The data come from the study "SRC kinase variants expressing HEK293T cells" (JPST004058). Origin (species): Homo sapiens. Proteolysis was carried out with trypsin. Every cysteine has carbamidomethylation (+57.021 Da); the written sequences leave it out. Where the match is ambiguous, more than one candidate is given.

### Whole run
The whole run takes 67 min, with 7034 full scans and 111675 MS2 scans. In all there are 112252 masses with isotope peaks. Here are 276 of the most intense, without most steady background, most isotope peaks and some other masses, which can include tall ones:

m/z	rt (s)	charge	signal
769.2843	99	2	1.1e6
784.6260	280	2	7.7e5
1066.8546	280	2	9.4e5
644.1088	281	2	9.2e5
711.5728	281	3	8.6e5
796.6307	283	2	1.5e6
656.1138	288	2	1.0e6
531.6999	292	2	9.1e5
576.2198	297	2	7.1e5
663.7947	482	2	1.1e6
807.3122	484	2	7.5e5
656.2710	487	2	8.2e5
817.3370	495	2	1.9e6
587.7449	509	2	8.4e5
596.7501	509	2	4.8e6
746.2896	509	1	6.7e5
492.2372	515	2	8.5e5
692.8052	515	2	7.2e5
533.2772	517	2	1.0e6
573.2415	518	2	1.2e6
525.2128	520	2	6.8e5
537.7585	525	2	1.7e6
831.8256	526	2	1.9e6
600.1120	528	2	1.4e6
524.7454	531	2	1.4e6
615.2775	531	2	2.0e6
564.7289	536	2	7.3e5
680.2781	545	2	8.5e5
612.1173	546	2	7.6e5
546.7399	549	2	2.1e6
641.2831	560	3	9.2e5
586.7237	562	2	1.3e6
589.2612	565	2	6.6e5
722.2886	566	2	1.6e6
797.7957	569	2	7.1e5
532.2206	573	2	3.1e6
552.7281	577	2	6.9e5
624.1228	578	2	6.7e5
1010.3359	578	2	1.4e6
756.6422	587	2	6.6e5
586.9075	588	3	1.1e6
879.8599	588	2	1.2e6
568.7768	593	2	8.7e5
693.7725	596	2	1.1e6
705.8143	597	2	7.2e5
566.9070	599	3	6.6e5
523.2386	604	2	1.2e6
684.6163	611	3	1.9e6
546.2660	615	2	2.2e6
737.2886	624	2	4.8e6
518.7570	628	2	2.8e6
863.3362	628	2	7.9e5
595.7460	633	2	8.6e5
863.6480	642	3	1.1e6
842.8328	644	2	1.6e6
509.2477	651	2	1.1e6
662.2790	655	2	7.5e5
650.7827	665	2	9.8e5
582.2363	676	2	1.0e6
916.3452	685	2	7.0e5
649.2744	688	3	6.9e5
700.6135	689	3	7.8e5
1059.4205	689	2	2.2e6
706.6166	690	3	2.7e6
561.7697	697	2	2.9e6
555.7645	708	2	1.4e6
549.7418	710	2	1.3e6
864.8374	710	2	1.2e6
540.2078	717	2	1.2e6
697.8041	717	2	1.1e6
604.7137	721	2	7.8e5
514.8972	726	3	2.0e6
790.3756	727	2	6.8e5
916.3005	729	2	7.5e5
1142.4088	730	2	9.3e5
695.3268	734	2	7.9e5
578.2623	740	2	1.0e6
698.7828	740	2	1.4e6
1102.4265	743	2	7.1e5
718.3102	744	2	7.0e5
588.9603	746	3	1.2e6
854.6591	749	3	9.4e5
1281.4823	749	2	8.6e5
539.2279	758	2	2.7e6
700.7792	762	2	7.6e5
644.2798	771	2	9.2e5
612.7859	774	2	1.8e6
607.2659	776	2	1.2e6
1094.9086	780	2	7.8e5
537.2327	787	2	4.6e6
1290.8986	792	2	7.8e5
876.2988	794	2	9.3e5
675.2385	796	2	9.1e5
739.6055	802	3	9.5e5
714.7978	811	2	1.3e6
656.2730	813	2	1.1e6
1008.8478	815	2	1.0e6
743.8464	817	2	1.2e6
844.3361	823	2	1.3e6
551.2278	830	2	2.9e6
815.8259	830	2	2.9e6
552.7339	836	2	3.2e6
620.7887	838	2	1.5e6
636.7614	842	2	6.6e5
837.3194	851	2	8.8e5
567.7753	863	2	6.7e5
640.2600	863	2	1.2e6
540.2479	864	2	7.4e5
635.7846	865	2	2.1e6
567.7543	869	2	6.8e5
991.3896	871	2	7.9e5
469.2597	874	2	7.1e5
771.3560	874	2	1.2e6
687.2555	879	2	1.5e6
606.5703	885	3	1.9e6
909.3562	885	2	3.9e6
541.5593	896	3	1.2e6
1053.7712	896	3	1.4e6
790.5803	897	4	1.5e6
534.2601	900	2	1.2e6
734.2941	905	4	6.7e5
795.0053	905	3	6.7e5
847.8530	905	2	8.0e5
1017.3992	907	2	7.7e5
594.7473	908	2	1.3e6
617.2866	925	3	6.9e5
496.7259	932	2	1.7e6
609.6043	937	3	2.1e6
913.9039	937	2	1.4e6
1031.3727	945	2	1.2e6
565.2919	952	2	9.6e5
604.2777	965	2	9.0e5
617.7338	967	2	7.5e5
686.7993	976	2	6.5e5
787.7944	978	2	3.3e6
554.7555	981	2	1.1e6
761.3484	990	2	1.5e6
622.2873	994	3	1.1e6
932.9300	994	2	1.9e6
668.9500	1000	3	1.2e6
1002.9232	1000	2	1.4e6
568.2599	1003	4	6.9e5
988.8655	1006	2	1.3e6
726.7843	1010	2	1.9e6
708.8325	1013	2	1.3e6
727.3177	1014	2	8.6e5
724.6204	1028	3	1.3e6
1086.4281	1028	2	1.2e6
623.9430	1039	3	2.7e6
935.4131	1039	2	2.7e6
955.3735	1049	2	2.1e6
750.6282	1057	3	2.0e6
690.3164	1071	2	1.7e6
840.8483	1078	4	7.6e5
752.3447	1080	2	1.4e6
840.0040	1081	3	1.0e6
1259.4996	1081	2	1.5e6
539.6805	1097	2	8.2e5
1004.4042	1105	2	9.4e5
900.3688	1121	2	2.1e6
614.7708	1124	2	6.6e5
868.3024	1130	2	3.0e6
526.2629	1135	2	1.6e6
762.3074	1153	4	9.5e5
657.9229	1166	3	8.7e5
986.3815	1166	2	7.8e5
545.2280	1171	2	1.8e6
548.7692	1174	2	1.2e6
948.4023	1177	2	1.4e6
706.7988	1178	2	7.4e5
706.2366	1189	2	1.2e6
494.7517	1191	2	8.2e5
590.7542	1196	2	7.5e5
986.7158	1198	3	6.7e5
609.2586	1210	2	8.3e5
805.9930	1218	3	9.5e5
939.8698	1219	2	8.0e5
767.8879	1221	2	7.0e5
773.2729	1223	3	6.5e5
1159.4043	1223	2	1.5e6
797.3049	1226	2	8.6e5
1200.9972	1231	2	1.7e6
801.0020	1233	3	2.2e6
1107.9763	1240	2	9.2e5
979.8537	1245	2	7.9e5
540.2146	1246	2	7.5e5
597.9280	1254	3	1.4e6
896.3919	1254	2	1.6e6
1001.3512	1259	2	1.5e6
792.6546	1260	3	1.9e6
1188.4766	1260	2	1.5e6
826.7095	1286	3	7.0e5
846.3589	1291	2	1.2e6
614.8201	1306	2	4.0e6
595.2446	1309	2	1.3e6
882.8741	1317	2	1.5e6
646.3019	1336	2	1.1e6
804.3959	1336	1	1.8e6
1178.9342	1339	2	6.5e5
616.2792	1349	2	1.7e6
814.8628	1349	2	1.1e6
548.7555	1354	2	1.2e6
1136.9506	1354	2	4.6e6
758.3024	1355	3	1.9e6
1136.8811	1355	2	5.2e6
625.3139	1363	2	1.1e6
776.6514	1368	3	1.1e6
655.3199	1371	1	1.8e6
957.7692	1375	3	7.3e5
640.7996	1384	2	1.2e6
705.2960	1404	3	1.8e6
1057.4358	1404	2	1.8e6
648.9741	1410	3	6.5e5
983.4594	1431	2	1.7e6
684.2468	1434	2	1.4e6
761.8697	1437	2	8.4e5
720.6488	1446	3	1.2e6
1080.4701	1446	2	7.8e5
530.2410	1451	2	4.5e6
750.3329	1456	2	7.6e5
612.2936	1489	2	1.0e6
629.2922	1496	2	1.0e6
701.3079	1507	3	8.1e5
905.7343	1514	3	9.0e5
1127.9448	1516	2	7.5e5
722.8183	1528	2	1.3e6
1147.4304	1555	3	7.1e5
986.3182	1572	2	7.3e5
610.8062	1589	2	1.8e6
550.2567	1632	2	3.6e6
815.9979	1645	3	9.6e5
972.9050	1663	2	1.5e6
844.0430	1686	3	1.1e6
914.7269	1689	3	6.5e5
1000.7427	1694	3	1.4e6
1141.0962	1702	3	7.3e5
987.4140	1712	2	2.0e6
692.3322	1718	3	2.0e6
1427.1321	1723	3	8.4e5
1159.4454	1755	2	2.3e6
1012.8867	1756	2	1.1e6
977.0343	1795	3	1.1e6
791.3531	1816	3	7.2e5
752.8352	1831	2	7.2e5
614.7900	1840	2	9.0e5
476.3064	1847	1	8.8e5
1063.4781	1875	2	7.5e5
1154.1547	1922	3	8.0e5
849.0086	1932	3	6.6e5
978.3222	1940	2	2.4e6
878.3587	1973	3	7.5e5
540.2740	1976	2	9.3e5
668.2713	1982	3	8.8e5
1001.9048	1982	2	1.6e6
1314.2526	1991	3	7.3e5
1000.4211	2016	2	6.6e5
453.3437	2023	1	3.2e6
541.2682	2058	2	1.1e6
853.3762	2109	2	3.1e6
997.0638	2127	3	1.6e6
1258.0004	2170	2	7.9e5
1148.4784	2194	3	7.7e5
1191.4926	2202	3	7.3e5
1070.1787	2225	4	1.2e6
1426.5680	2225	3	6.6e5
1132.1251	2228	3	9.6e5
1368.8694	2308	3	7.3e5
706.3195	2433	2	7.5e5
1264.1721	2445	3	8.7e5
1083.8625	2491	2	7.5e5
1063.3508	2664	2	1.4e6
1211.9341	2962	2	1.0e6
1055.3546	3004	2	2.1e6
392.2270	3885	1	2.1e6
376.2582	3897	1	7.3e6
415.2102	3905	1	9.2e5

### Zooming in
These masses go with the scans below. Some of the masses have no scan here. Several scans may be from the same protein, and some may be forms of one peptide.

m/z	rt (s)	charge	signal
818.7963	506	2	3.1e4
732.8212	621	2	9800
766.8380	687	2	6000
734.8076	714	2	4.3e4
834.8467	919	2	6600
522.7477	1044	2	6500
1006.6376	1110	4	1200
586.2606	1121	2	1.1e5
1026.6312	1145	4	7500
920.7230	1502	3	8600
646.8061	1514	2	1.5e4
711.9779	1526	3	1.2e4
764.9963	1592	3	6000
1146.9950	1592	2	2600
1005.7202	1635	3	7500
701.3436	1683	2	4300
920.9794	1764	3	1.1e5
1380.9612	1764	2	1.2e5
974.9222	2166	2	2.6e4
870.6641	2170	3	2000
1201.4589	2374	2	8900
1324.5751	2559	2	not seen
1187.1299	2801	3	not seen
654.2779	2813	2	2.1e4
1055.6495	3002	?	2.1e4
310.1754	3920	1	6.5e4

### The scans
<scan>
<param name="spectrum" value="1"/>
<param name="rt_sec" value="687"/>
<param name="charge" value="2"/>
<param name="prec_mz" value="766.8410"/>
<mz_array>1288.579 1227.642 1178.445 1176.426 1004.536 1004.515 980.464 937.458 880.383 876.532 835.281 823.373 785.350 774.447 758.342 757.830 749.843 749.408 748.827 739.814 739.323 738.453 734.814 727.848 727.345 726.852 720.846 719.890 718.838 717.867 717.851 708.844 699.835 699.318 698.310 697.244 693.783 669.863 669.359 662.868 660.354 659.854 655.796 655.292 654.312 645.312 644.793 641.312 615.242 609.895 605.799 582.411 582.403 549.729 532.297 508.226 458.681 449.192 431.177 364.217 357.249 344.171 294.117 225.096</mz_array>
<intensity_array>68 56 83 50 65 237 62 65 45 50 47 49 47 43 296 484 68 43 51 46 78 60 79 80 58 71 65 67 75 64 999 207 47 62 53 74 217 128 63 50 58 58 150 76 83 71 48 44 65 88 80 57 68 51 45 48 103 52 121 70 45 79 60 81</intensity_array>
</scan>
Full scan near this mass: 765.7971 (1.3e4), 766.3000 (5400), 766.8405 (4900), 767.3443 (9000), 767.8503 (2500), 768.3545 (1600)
Labelled peaks:
717.851 → precursor-H3PO4^2
757.830 → precursor-H2O^2
1004.515 → y9
693.783 → b12^2
431.177 → b4-H3PO4
225.096 → b2
605.799 → y11-H3PO4^2
697.244 → b6
582.403 → y5
1288.579 → b12-H3PO4
738.453 → y7-H3PO4
698.310 → y12^2
1176.426 → b10
644.793 → b12-H3PO4^2
357.249 → y3
749.408 → y6
Peptide call: HSHS(+79.97)PASS(+79.97)PKPLK
Estimated confidence: favoured
Alternative assignments: HSHS(+79.97)PAS(+79.97)SPKPLK - outside chance
The doubt is over which residue is modified.
Protein: Junctophilin-1 (JPH1, Q9HDC5)

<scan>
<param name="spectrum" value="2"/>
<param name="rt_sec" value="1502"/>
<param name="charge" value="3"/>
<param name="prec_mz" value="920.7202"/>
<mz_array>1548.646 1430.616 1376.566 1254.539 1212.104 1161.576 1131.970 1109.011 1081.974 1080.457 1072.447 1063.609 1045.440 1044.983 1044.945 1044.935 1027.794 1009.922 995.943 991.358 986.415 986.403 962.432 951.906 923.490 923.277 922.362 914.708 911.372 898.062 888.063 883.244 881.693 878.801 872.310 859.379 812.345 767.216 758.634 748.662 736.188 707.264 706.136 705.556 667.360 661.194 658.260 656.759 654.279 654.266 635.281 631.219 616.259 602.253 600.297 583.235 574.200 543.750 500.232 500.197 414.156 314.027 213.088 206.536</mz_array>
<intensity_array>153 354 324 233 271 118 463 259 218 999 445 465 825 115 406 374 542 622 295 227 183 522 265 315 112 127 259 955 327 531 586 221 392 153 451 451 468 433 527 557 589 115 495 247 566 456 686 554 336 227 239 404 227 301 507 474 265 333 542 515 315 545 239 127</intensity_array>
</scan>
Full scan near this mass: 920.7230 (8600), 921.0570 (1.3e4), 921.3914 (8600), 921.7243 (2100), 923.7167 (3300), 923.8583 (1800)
Labelled peaks:
1080.457 → y19^2
914.708 → precursor-H2O^3
1045.440 → y18^2 isotope
888.063 → precursor-H3PO4^3
986.403 → b10
500.197 → b5
600.297 → y10^2
583.235 → b6-H2O
1044.935 → y18^2
543.750 → y9^2
951.906 → y16^2
995.943 → y18-H3PO4^2
Peptide call: SPDEATAADQESEDDLS(+79.97)ASRTSLER
Estimated confidence: outside chance
Alternative assignments: SPDEATAADQESEDDLSAS(+79.97)RTSLER - outside chance; SPDEATAADQESEDDLSASRTS(+79.97)LER - outside chance; SPDEATAADQESEDDLSASRT(+79.97)SLER - outside chance
The doubt is over which residue is modified.
Protein: FERM, ARHGEF and pleckstrin domain-containing protein 1 (FARP1, Q9Y4F1)

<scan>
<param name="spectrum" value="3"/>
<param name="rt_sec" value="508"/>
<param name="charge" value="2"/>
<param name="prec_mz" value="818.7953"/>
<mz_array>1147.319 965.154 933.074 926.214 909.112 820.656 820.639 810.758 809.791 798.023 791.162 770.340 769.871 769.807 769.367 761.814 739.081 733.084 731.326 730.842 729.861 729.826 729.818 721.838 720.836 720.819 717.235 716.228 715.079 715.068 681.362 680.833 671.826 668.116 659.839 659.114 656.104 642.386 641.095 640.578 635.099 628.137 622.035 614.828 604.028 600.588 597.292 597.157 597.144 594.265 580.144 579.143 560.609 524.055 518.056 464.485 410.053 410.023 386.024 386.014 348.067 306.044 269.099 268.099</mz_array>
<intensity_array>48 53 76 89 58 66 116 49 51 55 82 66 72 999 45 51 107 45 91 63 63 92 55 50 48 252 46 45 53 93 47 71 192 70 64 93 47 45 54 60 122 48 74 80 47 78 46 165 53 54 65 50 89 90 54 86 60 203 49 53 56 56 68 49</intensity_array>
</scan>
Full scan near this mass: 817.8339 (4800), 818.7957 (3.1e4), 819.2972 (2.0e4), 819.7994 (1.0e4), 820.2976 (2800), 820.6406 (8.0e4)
Labelled peaks:
769.807 → precursor-H3PO4^2
809.791 → precursor-H2O^2
Peptide call: MY(+79.97)GCT(+79.97)EAFLADAK
Estimated confidence: uncertain
Alternative assignments: n/a
Protein: MYND-type zinc finger-containing chromatin reader ZMYND8 (ZMYND8, Q9ULU4), if the peptide is right

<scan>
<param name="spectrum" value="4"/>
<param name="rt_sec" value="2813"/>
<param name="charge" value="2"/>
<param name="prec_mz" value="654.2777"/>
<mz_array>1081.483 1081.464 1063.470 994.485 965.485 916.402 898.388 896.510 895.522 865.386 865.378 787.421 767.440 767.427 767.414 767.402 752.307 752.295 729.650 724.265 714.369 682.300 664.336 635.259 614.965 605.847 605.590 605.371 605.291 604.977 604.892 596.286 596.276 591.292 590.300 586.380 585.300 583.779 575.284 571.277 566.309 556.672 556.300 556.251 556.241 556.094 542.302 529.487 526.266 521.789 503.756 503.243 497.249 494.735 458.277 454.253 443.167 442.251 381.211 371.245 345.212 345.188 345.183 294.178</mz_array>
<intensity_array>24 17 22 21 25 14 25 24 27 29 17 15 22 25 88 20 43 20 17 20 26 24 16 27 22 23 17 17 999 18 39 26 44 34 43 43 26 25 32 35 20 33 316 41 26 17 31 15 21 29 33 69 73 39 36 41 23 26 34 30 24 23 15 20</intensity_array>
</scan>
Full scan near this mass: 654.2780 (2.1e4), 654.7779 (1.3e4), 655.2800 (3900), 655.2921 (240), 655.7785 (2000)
Labelled peaks:
605.291 → precursor-H3PO4^2
767.414 → y7-H3PO4
497.249 → y8^2
752.307 → y6
556.251 → b4
458.277 → b4-H3PO4
381.211 → y3
521.789 → y9-H3PO4^2
865.386 → y7
585.300 → y5
682.300 → b6-H3PO4
345.188 → b3-H3PO4
443.167 → b3
1063.470 → b9-H3PO4
294.178 → y2
916.402 → b8-H3PO4
Peptide call: S(+79.97)FKLS(+79.97)GFSFK
Estimated confidence: secure
Alternative assignments: n/a
Protein: Myristoylated alanine-rich C-kinase substrate (MARCKS, P29966)

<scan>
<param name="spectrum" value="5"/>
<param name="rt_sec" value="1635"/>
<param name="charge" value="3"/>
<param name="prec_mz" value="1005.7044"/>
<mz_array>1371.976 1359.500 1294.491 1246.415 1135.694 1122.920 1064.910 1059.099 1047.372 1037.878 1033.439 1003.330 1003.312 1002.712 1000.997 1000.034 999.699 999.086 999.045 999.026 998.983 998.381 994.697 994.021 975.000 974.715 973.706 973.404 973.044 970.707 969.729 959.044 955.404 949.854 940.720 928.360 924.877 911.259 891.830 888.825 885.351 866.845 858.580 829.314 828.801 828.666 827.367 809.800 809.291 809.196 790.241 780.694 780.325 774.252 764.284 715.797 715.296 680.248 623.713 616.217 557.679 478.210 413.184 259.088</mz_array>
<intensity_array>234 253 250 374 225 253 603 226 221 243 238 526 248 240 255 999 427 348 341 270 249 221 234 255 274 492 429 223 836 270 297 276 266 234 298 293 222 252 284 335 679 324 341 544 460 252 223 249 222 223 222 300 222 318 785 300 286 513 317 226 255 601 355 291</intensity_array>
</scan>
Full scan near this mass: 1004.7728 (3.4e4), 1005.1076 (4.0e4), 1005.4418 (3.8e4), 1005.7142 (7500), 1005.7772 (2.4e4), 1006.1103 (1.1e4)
Labelled peaks:
1000.034 → precursor-NH3^3
973.044 → precursor-H3PO4^3
764.284 → b13^2
885.351 → b15^2
478.210 → y4
1003.330 → y8
680.248 → y11^2
828.801 → b14^2
999.699 → precursor-H2O^3
1246.415 → y10
413.184 → b4
623.713 → y10^2
715.797 → b13-H3PO4^2 isotope
715.296 → b13-H3PO4^2
557.679 → y9-H2O^2
1359.500 → y11
809.800 → y13^2 isotope
809.291 → y13^2
998.381 → b17-NH3^2
1047.372 → y17-NH3^2
Peptide call: HSTSPS(+79.97)LDSEYNEELNEDDS(+79.97)QSDEK
Estimated confidence: outside chance
Alternative assignments: HSTSPSLDS(+79.97)EYNEELNEDDS(+79.97)QSDEK - outside chance; HSTSPSLDSEY(+79.97)NEELNEDDS(+79.97)QSDEK - outside chance; HSTS(+79.97)PSLDSEYNEELNEDDS(+79.97)QSDEK - outside chance
The doubt is over which residue is modified.
Protein: Replication factor C subunit 1 (RFC1, P35251)

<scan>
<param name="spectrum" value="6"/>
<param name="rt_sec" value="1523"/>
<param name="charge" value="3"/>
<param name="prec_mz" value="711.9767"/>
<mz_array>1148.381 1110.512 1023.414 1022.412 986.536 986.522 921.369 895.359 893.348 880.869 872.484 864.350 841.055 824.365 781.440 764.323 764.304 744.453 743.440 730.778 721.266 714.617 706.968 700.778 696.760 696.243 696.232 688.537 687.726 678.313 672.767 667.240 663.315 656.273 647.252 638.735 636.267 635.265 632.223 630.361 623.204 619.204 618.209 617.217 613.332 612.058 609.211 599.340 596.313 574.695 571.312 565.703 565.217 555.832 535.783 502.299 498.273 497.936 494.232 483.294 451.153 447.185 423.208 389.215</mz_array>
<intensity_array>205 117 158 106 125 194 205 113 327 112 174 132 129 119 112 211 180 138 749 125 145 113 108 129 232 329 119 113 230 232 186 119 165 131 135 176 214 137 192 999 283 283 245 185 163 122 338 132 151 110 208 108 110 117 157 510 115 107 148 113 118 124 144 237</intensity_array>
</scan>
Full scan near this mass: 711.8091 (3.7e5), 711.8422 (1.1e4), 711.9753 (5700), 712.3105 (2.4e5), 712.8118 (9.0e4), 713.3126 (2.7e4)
Labelled peaks:
636.267 → y10^2
1023.414 → b9 isotope
656.273 → y11-NH3^2
880.869 → y14^2
1022.412 → b9
Peptide call: DGEAVWFGCDVGKHFNS(+79.97)K with an M+1 precursor
Estimated confidence: outside chance
Alternative assignments: DSPS(+79.97)AVFEQDLENKEMSK - outside chance
More than one sequence is compatible with the scan.
Protein: Bleomycin hydrolase (BLMH, Q13867), if the peptide is right

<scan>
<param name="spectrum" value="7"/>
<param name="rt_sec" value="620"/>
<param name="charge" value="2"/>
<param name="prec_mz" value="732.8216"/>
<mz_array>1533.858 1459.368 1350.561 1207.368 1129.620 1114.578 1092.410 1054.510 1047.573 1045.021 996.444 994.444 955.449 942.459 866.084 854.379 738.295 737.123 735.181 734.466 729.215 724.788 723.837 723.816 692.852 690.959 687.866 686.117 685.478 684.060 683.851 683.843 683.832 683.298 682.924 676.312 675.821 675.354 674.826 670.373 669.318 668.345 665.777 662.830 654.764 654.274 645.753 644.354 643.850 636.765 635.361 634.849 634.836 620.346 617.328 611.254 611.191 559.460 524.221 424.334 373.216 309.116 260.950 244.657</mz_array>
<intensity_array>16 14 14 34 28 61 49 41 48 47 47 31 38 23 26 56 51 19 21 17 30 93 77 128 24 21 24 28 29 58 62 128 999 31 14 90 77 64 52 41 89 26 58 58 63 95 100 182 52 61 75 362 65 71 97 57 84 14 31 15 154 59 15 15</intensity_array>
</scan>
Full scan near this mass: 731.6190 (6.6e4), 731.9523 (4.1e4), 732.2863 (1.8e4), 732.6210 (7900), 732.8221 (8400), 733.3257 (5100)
Labelled peaks:
683.832 → precursor-H3PO4^2
373.216 → y3
723.816 → precursor-H2O^2
645.753 → b11^2
654.764 → y11^2
636.765 → b11-H2O^2
611.254 → b5
854.379 → b7
1092.410 → b9
1054.510 → y9
524.221 → b4
994.444 → b9-H3PO4
Peptide call: RS(+79.97)SLSSRGT(+79.97)PTR
Estimated confidence: uncertain
Alternative assignments: RSS(+79.97)LSSRGT(+79.97)PTR - outside chance; RS(+79.97)SLSS(+79.97)RGTPTR - outside chance; RSS(+79.97)LSS(+79.97)RGTPTR - outside chance
The doubt is over which residue is modified.
Protein: Nuclear pore complex protein Nup133 (NUP133, Q8WUM0)

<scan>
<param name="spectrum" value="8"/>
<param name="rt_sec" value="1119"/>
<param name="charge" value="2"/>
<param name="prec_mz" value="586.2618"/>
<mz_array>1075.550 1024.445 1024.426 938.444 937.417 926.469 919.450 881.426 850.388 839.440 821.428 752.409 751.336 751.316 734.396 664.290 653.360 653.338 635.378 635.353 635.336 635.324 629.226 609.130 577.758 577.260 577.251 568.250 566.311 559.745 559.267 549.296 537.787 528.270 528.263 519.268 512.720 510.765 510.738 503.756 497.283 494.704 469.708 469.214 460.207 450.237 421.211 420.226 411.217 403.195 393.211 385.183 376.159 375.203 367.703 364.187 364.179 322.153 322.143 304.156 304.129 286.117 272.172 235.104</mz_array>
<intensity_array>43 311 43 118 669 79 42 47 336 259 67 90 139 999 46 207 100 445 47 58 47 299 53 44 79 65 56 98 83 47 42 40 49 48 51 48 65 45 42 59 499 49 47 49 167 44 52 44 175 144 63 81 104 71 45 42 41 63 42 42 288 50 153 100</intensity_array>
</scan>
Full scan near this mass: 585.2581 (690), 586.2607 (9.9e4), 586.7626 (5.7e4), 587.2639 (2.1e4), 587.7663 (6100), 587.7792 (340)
Labelled peaks:
751.316 → y6
937.417 → y8
497.283 → y4
653.338 → y6-H3PO4
850.388 → y7
1024.445 → y9
304.129 → b3-H2O
839.440 → y8-H3PO4
664.290 → y5
460.207 → y8-H2O^2
272.172 → y2
403.195 → b4-H2O
376.159 → y6^2
235.104 → b2
752.409 → y7-H3PO4
566.311 → y5-H3PO4
577.758 → precursor-NH3^2
926.469 → y9-H3PO4
577.260 → b6-H3PO4
512.720 → y9^2
393.211 → a4
577.251 → precursor-H2O^2
421.211 → b4
469.214 → y8^2
420.226 → y8-H3PO4^2
322.143 → b3
Peptide call: FSSVSS(+79.97)PQPR
Estimated confidence: secure
Alternative assignments: n/a
Protein: NHS-like protein 3 (NHSL3, Q9P206)

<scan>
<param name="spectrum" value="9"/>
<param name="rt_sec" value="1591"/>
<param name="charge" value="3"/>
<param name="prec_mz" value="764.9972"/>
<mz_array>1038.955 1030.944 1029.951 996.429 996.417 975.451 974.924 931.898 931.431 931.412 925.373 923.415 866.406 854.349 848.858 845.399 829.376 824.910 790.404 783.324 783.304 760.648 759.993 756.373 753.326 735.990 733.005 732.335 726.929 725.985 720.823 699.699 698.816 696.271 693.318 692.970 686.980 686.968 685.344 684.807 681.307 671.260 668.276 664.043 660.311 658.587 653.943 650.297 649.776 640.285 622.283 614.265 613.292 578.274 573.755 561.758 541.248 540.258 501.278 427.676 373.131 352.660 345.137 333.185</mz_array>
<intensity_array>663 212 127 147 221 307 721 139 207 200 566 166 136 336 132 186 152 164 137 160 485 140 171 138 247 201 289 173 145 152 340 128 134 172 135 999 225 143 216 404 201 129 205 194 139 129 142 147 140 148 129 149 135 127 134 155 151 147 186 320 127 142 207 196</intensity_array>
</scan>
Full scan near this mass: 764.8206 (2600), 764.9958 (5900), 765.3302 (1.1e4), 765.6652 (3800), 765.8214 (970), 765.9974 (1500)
Labelled peaks:
692.970 → y21^3
974.924 → y20^2
1038.955 → y21^2
925.373 → y9
783.304 → y7
684.807 → b14^2
854.349 → y8
427.676 → y8^2
996.417 → y10
345.137 → b3
668.276 → y6
735.990 → y22^3
931.412 → y19^2
333.185 → y3
501.278 → y5
845.399 → y17^2
732.335 → precursor-H3PO4^3
824.910 → y18-H3PO4^2
640.285 → b13-H2O^2
931.898 → b20-H3PO4^2
756.373 → y8-H3PO4
578.274 → y13-H3PO4^2
1029.951 → y21-H2O^2
Peptide call: SEQSN(+0.98)GSVLHDAAAAADS(+79.97)PAGTR
Estimated confidence: probable
Alternative assignments: n/a
Protein: Junctophilin-1 (JPH1, Q9HDC5)

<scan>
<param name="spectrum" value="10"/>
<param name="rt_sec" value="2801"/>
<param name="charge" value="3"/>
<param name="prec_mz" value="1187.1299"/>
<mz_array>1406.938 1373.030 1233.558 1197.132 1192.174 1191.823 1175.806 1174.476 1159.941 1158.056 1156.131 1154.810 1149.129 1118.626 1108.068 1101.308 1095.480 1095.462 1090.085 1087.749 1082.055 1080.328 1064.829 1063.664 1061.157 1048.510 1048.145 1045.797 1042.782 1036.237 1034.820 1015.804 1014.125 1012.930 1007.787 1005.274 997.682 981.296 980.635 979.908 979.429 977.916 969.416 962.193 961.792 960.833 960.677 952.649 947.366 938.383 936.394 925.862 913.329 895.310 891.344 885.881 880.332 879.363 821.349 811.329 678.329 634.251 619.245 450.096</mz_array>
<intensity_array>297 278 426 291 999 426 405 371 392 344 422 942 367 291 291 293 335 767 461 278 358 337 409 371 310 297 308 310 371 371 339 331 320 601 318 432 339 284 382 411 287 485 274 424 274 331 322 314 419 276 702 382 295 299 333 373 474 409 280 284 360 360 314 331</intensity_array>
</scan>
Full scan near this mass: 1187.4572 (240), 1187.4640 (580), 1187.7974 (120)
Labelled peaks:
880.332 → b9
619.245 → b6
895.310 → y15^2
Peptide call: EPGGYDSSSTLMSSELETTSFFDS(+79.97)DEDDSTSR
Estimated confidence: outside chance
Alternative assignments: EPGGYDSSSTLMSSELETTS(+79.97)FFDSDEDDSTSR - outside chance; PEGGYDSSSTLMSSELETTSFFDS(+79.97)DEDDSTSR - outside chance
Protein: Segment polarity protein dishevelled homolog DVL-3 (DVL3, Q92997), if the peptide is right

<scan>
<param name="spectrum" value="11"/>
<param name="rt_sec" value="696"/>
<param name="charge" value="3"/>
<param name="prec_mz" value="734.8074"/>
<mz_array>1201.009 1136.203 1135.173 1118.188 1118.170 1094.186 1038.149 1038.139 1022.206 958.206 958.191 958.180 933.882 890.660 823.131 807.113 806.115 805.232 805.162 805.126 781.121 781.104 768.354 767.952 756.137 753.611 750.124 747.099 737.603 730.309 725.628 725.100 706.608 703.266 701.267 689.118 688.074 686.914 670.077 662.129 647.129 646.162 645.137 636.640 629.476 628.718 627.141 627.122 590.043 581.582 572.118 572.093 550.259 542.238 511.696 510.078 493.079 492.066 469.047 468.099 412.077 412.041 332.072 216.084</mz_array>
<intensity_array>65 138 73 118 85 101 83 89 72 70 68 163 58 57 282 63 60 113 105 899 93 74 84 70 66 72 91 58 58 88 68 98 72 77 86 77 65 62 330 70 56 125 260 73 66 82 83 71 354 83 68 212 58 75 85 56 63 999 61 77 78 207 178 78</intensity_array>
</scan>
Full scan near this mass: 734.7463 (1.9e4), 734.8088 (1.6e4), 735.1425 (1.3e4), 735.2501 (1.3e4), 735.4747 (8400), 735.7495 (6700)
Labelled peaks: no assignments
Peptide call: no confident match

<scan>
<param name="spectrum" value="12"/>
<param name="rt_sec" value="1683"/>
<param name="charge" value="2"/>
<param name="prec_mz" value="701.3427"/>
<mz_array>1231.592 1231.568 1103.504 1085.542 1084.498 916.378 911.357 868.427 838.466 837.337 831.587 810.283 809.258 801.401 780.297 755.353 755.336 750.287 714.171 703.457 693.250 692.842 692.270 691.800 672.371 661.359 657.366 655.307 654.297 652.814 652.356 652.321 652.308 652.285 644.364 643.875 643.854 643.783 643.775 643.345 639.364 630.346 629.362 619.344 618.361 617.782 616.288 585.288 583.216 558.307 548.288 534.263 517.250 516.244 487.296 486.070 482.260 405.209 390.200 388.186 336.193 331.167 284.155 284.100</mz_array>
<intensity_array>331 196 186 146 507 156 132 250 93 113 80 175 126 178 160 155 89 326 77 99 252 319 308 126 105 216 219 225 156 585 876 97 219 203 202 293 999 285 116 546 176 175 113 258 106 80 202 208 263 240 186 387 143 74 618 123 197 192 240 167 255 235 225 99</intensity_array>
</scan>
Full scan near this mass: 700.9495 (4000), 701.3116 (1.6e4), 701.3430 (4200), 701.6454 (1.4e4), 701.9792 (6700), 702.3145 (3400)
Labelled peaks:
652.356 → precursor-H3PO4^2
487.296 → y4
1084.498 → y9
534.263 → b5
868.427 → y7
657.366 → y6-H3PO4
616.288 → y10^2
1231.568 → y10
405.209 → b4
654.297 → y5
755.353 → y6
516.244 → b5-H2O
Peptide call: VAFSEITS(+79.97)PSKR
Estimated confidence: secure
Alternative assignments: n/a
Protein: Origin recognition complex subunit 1 (ORC1, Q13415)

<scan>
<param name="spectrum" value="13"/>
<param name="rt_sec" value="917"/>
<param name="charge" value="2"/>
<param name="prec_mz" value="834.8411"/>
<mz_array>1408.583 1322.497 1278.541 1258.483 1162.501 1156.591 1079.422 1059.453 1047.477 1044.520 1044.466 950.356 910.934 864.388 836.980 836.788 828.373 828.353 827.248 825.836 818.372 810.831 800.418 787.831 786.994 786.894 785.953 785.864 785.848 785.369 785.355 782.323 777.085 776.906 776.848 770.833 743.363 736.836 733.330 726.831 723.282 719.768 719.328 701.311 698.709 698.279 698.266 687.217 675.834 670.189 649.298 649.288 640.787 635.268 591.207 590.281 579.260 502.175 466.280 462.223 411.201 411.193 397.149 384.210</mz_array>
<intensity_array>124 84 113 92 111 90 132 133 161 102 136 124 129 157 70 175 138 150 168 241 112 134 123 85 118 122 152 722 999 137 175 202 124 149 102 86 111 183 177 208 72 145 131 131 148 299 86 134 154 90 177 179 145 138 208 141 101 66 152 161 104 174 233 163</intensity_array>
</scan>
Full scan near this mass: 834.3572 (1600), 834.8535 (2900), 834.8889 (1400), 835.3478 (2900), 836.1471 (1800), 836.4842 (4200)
Labelled peaks:
785.848 → precursor-H3PO4^2
698.279 → y12^2
825.836 → precursor-H2O^2
782.323 → y14-H2O^2
649.288 → y12-H3PO4^2
462.223 → y4
590.281 → y5
1059.453 → y10-H3PO4
1079.422 → b10
701.311 → y6-H2O
719.328 → y6
950.356 → b9
411.201 → b4
1258.483 → y11
1322.497 → b12
Peptide call: SSVHTGS(+79.97)DVEQDAEK
Estimated confidence: uncertain
Alternative assignments: SSVHT(+79.97)GSDVEQDAEK - outside chance
The doubt is over which residue is modified.
Protein: MYND-type zinc finger-containing chromatin reader ZMYND8 (ZMYND8, Q9ULU4), if the peptide is right

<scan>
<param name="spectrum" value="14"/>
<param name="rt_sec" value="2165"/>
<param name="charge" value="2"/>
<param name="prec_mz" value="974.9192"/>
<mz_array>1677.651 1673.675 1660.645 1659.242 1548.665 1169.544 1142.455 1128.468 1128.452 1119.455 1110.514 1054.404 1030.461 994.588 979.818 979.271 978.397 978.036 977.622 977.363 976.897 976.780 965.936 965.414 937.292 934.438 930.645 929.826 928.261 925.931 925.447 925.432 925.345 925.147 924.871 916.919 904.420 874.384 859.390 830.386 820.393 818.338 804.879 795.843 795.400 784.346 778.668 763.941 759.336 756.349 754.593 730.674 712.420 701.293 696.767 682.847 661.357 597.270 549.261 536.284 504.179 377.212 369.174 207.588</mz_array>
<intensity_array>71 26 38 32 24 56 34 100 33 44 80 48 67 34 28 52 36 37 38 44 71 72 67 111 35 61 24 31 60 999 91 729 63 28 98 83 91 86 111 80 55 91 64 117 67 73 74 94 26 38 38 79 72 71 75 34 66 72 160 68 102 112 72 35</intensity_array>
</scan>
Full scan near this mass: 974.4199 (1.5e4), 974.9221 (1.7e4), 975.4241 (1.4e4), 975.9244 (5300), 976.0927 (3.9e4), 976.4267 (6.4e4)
Labelled peaks:
925.931 → precursor-H3PO4^2
830.386 → b8
784.346 → y14-H3PO4^2
1677.651 → b15
536.284 → y4
1054.404 → b10
1119.455 → y9
1660.645 → b15-NH3
Peptide call: LLGSENDTGS(+79.97)PDFYTPR
Estimated confidence: outside chance
Alternative assignments: n/a
Protein: FERM domain-containing protein 4A (FRMD4A, Q9P2Q2), if the peptide is right

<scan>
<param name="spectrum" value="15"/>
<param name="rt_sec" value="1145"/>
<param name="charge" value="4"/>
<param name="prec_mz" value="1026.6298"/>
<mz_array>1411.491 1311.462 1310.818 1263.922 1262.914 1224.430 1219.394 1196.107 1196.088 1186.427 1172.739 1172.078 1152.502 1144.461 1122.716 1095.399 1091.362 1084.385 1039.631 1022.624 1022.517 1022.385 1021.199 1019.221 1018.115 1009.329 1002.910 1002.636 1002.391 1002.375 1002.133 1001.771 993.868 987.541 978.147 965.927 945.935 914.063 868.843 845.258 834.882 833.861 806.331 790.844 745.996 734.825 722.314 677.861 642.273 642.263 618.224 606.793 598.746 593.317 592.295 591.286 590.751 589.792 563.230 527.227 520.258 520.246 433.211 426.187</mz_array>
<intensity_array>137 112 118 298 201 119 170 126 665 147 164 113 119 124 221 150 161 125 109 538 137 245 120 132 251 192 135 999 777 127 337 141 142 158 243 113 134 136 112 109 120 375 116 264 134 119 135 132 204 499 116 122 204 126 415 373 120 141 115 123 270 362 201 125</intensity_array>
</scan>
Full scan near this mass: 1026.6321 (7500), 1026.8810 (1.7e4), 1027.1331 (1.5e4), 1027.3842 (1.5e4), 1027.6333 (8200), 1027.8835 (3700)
Labelled peaks:
1002.636 → precursor-H3PO4^4 2nd isotope
1002.391 → precursor-H3PO4^4 isotope
642.263 → b13^2
833.861 → b17^2
591.286 → y6
520.246 → y5
1002.133 → precursor-H3PO4^4
598.746 → b12^2
433.211 → y4
1262.914 → y22^2
1009.329 → y18^2
1219.394 → y21^2
722.314 → y7
426.187 → y8^2
1144.461 → b22^2
527.227 → b16^3
1224.430 → b34^3
563.230 → b11^2
Peptide call: HNSDAHSTTSSASPAQSPCYSNQSDDGS(+79.97)DT(+79.97)EMASGSNR
Estimated confidence: uncertain
Alternative assignments: HNSDAHSTTSSASPAQSPCYSNQS(+79.97)DDGSDT(+79.97)EMASGSNR - outside chance; HNSDAHSTTSSASPAQSPCYSNQS(+79.97)DDGS(+79.97)DTEMASGSNR - outside chance
The doubt is over which residue is modified.
Protein: SIN3-HDAC complex-associated factor (SINHCAF, Q9NP50), if the peptide is right

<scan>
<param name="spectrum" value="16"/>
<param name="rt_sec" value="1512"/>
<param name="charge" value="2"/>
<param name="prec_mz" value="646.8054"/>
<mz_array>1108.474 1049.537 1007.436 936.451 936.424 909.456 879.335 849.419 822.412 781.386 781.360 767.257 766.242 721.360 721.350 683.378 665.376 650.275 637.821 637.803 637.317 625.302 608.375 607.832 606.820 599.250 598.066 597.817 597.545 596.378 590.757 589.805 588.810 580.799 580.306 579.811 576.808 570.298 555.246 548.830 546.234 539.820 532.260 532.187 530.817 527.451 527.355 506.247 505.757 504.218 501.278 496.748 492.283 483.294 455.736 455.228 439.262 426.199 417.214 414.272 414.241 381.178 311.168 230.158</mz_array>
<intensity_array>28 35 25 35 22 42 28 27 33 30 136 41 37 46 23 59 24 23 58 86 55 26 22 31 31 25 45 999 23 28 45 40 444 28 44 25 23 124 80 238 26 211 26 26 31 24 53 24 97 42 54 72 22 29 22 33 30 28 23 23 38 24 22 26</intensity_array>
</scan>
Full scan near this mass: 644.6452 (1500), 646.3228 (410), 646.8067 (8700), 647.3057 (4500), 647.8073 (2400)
Labelled peaks:
597.817 → precursor-H3PO4^2
781.360 → y7-H3PO4
505.757 → y9-H3PO4^2
637.803 → precursor-H2O^2
501.278 → y5-H3PO4
527.355 → b5
909.456 → y8-H3PO4
504.218 → y8^2
414.241 → y4-H3PO4
766.242 → y6
455.228 → y8-H3PO4^2
781.386 → b7
879.335 → y7
596.378 → b6-H3PO4
1108.474 → y9
546.234 → y9-NH3^2
1007.436 → y8
599.250 → y5
414.272 → b4
Peptide call: LATKLS(+79.97)SS(+79.97)LGR
Estimated confidence: probable
Alternative assignments: LATKLS(+79.97)S(+79.97)SLGR - outside chance
The doubt is over which residue is modified.
Protein: Rhotekin (RTKN, Q9BST9)

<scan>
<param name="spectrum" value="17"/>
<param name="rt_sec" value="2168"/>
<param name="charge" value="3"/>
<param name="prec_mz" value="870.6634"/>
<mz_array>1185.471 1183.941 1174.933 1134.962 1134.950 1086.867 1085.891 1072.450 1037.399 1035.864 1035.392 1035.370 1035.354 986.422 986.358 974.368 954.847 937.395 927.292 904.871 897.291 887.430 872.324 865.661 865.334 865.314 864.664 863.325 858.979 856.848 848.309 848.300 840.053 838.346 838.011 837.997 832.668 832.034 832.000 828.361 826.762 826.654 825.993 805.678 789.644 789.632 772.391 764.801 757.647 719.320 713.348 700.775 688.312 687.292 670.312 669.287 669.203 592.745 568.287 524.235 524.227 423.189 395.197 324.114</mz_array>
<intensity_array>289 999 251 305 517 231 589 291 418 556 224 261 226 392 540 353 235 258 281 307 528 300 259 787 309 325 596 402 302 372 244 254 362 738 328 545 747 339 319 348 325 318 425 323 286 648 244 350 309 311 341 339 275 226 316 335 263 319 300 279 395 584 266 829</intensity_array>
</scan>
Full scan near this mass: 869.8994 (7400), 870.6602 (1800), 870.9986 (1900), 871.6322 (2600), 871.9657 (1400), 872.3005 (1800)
Labelled peaks:
1183.941 → y18^2
324.114 → b3-NH3
789.632 → y18^3
864.664 → precursor-H2O^3
1085.891 → y16^2
423.189 → b4-NH3
837.997 → precursor-H3PO4^3
986.358 → y15-H3PO4^2
897.291 → y13^2
764.801 → y12-H3PO4^2
828.361 → y6
713.348 → y5
592.745 → y9-NH3^2
1134.962 → y18-H3PO4^2
1072.450 → y8
524.235 → b5-NH3
848.300 → y13-H3PO4^2
1174.933 → y18-H2O^2
687.292 → b6-NH3
1035.354 → y15^2
Peptide call: QDPVTYIS(+79.97)ET(+79.97)DEEDDFMCKK
Estimated confidence: probable
Alternative assignments: n/a
Protein: Replication factor C subunit 1 (RFC1, P35251)

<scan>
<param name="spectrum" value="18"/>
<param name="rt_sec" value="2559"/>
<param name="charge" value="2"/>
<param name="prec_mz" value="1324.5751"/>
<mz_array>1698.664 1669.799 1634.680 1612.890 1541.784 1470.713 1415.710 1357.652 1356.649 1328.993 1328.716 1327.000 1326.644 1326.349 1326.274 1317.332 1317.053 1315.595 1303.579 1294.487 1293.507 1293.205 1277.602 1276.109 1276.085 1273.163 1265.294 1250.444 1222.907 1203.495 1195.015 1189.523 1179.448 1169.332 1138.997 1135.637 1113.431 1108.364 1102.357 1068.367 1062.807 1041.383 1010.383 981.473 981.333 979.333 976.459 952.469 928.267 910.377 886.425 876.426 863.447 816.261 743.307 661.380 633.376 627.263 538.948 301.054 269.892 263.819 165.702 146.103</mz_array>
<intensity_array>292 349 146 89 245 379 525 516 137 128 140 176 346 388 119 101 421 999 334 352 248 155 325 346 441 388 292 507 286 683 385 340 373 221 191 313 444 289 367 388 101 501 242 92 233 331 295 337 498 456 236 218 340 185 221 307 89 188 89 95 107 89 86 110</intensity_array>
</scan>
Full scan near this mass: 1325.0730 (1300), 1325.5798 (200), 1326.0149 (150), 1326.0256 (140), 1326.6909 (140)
Labelled peaks:
1203.495 → y20^2
1195.015 → y20-NH3^2
1669.799 → b15
979.333 → y7
1108.364 → y8
1010.383 → y8-H3PO4
886.425 → b8
816.261 → y6
1356.649 → b12
Peptide call: LEQLESGEEELVLAEYES(+79.97)DEEK
Estimated confidence: probable
Alternative assignments: n/a
Protein: ATP-dependent DNA helicase DDX11 (DDX11, Q96FC9) (or a close relative)

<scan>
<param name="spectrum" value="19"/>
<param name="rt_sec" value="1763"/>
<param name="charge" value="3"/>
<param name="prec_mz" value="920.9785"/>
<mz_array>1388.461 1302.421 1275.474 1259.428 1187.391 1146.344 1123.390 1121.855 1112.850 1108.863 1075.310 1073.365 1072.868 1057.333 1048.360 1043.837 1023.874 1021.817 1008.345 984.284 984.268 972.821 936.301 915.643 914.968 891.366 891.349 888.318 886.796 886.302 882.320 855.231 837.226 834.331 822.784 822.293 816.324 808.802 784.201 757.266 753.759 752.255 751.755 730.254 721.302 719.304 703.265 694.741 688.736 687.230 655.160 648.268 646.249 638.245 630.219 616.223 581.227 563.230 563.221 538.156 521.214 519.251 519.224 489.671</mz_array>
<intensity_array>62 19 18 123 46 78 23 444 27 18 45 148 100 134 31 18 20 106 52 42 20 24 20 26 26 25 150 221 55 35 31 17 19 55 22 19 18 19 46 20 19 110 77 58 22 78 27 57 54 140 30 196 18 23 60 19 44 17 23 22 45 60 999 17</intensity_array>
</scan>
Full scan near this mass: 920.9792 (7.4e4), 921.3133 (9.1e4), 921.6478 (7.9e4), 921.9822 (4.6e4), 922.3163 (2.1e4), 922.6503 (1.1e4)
Labelled peaks:
519.224 → y4
1121.855 → b19^2
888.318 → precursor-H3PO4^3
648.268 → y5
891.349 → y8
1073.365 → b19-H3PO4^2 isotope
687.230 → y12^2
1057.333 → b18^2
1259.428 → b10
752.255 → y13^2 isotope
1021.817 → b17^2
1072.868 → b19-H3PO4^2
719.304 → y6
1146.344 → b9
751.755 → y13^2
1388.461 → b11
630.219 → b10^2
730.254 → b12^2
694.741 → b11^2
886.796 → b15-H3PO4^2
834.331 → y7
1008.345 → b18-H3PO4^2
1187.391 → y10
1075.310 → b8
581.227 → b10-H3PO4^2
1048.360 → b9-H3PO4
1112.850 → b19-H2O^2
914.968 → precursor-H2O^3
972.821 → b17-H3PO4^2
563.221 → b4
638.245 → y12-H3PO4^2
538.156 → b8^2
1302.421 → y11
816.324 → y7-H2O
1275.474 → y12-H3PO4
Peptide call: DHFYS(+79.97)DDDAIEADS(+79.97)EGDAEPCDK
Estimated confidence: probable
Alternative assignments: DHFY(+79.97)SDDDAIEADS(+79.97)EGDAEPCDK - outside chance
The doubt is over which residue is modified.
Protein: RRP15-like protein (RRP15, Q9Y3B9)

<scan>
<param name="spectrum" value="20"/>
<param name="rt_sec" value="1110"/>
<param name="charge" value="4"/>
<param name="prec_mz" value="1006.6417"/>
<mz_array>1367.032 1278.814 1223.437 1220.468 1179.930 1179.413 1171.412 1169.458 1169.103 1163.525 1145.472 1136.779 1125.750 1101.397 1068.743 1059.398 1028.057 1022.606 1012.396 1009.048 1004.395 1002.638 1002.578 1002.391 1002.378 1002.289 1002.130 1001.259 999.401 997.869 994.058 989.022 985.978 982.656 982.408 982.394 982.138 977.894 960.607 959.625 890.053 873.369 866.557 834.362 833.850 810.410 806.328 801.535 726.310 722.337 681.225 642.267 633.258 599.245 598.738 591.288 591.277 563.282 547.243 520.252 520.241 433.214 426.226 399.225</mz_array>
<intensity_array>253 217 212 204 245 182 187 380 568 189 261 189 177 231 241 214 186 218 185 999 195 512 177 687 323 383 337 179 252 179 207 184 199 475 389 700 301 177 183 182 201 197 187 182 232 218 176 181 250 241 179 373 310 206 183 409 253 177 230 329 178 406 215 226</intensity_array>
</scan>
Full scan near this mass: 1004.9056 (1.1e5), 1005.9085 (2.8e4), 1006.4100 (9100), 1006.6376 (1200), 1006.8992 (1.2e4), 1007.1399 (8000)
Labelled peaks:
982.394 → precursor-H3PO4^4 isotope
591.288 → y6
433.214 → y4
642.267 → b13^2
1002.130 → precursor-H2O^4
520.252 → y5
1002.378 → precursor-NH3^4
633.258 → b13-H2O^2
982.138 → precursor-H3PO4^4
726.310 → b15^2
722.337 → y7
833.850 → b17^2
1101.397 → b31^3
873.369 → b18-H2O^2
1179.413 → y21^2
Peptide call: HNSDAHSTTSSASPAQSPCY(+79.97)SNQSDDGSDTEMASGSNR
Estimated confidence: outside chance
Alternative assignments: HNSDAHSTTSSASPAQSPCYSNQSDDGSDT(+79.97)EMASGSNR - outside chance; HNSDAHSTTSSASPAQSPCYSNQSDDGS(+79.97)DTEMASGSNR - outside chance
The doubt is over which residue is modified.
Protein: SIN3-HDAC complex-associated factor (SINHCAF, Q9NP50), if the peptide is right

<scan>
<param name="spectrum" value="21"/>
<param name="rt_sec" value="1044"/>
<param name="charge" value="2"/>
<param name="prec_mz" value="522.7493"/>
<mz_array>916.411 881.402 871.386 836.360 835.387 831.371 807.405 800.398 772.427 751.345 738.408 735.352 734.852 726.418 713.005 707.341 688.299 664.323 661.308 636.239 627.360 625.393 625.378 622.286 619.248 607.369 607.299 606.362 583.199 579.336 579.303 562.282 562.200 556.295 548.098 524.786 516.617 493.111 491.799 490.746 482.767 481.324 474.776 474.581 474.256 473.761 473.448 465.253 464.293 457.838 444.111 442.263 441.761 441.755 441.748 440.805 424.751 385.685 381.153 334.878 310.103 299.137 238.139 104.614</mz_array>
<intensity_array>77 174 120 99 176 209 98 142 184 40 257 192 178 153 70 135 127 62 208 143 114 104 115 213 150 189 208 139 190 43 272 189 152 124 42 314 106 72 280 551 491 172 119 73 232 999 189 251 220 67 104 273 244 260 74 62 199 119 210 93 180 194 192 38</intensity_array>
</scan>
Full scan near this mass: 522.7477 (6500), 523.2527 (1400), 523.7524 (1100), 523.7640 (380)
Labelled peaks:
473.761 → precursor-H3PO4^2
490.746 → precursor-CH4SO^2
579.303 → a5
831.371 → y7
607.299 → b5
800.398 → b8-H3PO4
664.323 → b6
751.345 → b7
Peptide call: RGS(+79.97)LLGSM(+15.99)K
Estimated confidence: probable
Alternative assignments: RGSLLGS(+79.97)M(+15.99)K - outside chance
The doubt is over which residue is modified.
Protein: Junctophilin-1 (JPH1, Q9HDC5)

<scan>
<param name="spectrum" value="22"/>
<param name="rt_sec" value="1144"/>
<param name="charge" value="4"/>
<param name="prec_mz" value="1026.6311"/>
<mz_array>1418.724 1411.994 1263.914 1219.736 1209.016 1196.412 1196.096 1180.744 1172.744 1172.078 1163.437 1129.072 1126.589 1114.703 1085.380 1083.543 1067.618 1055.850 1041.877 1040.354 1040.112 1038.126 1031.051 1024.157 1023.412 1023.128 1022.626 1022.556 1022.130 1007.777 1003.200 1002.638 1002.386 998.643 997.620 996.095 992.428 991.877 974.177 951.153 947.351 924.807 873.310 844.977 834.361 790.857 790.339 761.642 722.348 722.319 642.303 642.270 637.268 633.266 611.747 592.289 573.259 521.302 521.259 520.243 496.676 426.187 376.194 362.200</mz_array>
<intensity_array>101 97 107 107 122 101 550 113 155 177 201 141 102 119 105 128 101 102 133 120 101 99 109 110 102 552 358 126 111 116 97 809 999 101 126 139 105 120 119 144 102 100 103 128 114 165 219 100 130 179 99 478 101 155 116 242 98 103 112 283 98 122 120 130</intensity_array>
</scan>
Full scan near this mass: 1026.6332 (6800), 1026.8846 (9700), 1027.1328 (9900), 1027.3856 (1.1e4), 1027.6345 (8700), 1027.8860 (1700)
Labelled peaks:
1002.386 → b19^2
642.270 → b13^2
520.243 → y5
790.339 → b16^2
722.319 → y7
633.266 → b13-H2O^2
1041.877 → y19-H2O^2
426.187 → y8^2
376.194 → y3
1022.130 → precursor-H2O^4
Peptide call: HNSDAHSTTSSASPAQS(+79.97)PCYSNQSDDGSDT(+79.97)EMASGSNR
Estimated confidence: outside chance
Alternative assignments: HNSDAHSTTSSASPAQS(+79.97)PCYSNQSDDGS(+79.97)DTEMASGSNR - outside chance; HNSDAHSTTSSASPAQSPCYSNQSDDGS(+79.97)DT(+79.97)EMASGSNR - outside chance
The doubt is over which residue is modified.
Protein: SIN3-HDAC complex-associated factor (SINHCAF, Q9NP50), if the peptide is right

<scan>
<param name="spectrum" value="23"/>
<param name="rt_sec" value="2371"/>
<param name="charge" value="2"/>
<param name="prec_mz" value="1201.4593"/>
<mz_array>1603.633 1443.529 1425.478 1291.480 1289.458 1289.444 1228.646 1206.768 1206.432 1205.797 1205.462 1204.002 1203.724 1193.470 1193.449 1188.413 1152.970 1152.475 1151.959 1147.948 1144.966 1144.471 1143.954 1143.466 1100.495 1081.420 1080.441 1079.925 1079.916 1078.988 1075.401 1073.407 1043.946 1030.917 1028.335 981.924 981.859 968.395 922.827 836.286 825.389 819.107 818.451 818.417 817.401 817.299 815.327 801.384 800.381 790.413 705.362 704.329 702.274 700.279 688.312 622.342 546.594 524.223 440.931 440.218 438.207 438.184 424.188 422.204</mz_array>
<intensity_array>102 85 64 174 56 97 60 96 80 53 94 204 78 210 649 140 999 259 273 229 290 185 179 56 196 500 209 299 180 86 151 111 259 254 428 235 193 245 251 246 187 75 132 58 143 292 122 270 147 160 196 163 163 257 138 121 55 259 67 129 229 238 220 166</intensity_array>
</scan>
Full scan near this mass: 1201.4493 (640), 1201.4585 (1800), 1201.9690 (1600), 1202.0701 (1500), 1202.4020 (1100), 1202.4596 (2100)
Labelled peaks:
1152.475 → precursor-H3PO4^2
700.279 → y5
1030.917 → y17-H3PO4^2
922.827 → y14-NH3^2
438.184 → y3
981.859 → y15^2
1079.916 → y17^2
422.204 → b4-H2O
704.329 → b6
800.381 → b7-NH3
817.401 → b7
1188.413 → y9
440.218 → b4
1073.407 → y8
1289.458 → y10
Peptide call: QDPVTYIS(+79.97)ETDEEDDFMCK
Estimated confidence: probable
Alternative assignments: n/a
Protein: Replication factor C subunit 1 (RFC1, P35251)

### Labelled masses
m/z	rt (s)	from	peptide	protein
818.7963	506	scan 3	MY(+79.97)GCT(+79.97)EAFLADAK (uncertain)	ZMYND8, if the peptide is right
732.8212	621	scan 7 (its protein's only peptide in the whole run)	RS(+79.97)SLSSRGT(+79.97)PTR (site uncertain)	NUP133 (rests on one peptide)
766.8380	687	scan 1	HSHS(+79.97)PASS(+79.97)PKPLK (site uncertain)	JPH1
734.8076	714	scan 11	not assigned	-
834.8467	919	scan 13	SSVHTGS(+79.97)DVEQDAEK (uncertain)	ZMYND8, if the peptide is right
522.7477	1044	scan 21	RGS(+79.97)LLGSM(+15.99)K (site uncertain)	JPH1
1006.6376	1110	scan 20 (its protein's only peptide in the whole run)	HNSDAHSTTSSASPAQSPCY(+79.97)SNQSDDGSDTEMASGSNR (only a guess)	SINHCAF, if the peptide is right (rests on one peptide)
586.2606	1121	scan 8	FSSVSS(+79.97)PQPR	NHSL3
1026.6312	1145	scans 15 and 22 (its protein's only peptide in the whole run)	HNSDAHSTTSSASPAQSPCYSNQSDDGS(+79.97)DT(+79.97)EMASGSNR (only a guess)	SINHCAF, if the peptide is right (rests on one peptide)
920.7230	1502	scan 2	SPDEATAADQESEDDLS(+79.97)ASRTSLER (site uncertain)	FARP1
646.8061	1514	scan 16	LATKLS(+79.97)SS(+79.97)LGR (site uncertain)	RTKN
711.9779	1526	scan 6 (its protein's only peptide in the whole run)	DGEAVWFGCDVGKHFNS(+79.97)K with an M+1 precursor (only a guess)	BLMH, if the peptide is right (rests on one peptide)
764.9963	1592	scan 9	SEQSN(+0.98)GSVLHDAAAAADS(+79.97)PAGTR	JPH1
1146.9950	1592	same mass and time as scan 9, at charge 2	SEQSN(+0.98)GSVLHDAAAAADS(+79.97)PAGTR	JPH1
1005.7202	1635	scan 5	HSTSPS(+79.97)LDSEYNEELNEDDS(+79.97)QSDEK (site uncertain)	RFC1
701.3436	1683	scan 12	VAFSEITS(+79.97)PSKR	ORC1
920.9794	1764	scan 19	DHFYS(+79.97)DDDAIEADS(+79.97)EGDAEPCDK (site uncertain)	RRP15
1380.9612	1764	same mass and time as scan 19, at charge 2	DHFYS(+79.97)DDDAIEADS(+79.97)EGDAEPCDK (site uncertain)	RRP15
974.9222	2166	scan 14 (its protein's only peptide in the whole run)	LLGSENDTGS(+79.97)PDFYTPR (only a guess)	FRMD4A, if the peptide is right (rests on one peptide)
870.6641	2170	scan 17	QDPVTYIS(+79.97)ET(+79.97)DEEDDFMCKK	RFC1
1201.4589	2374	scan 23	QDPVTYIS(+79.97)ETDEEDDFMCK	RFC1
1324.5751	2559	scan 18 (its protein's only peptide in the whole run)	LEQLESGEEELVLAEYES(+79.97)DEEK	DDX11 (or a close relative) (rests on one peptide)
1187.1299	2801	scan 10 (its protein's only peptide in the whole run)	EPGGYDSSSTLMSSELETTSFFDS(+79.97)DEDDSTSR (only a guess)	DVL3, if the peptide is right (rests on one peptide)
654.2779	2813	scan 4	S(+79.97)FKLS(+79.97)GFSFK	MARCKS
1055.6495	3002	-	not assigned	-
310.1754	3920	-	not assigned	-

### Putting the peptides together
- Scans 1, 9 and 21: 3 peptides of Junctophilin-1 (JPH1, Q9HDC5). These scans cover residues 168-190, 214-222 and 472-484 of its 661 residues.
- Scans 5, 17 and 23: 3 peptides of Replication factor C subunit 1 (RFC1, P35251). These scans cover residues 101-120 and 1085-1109 of its 1148 residues.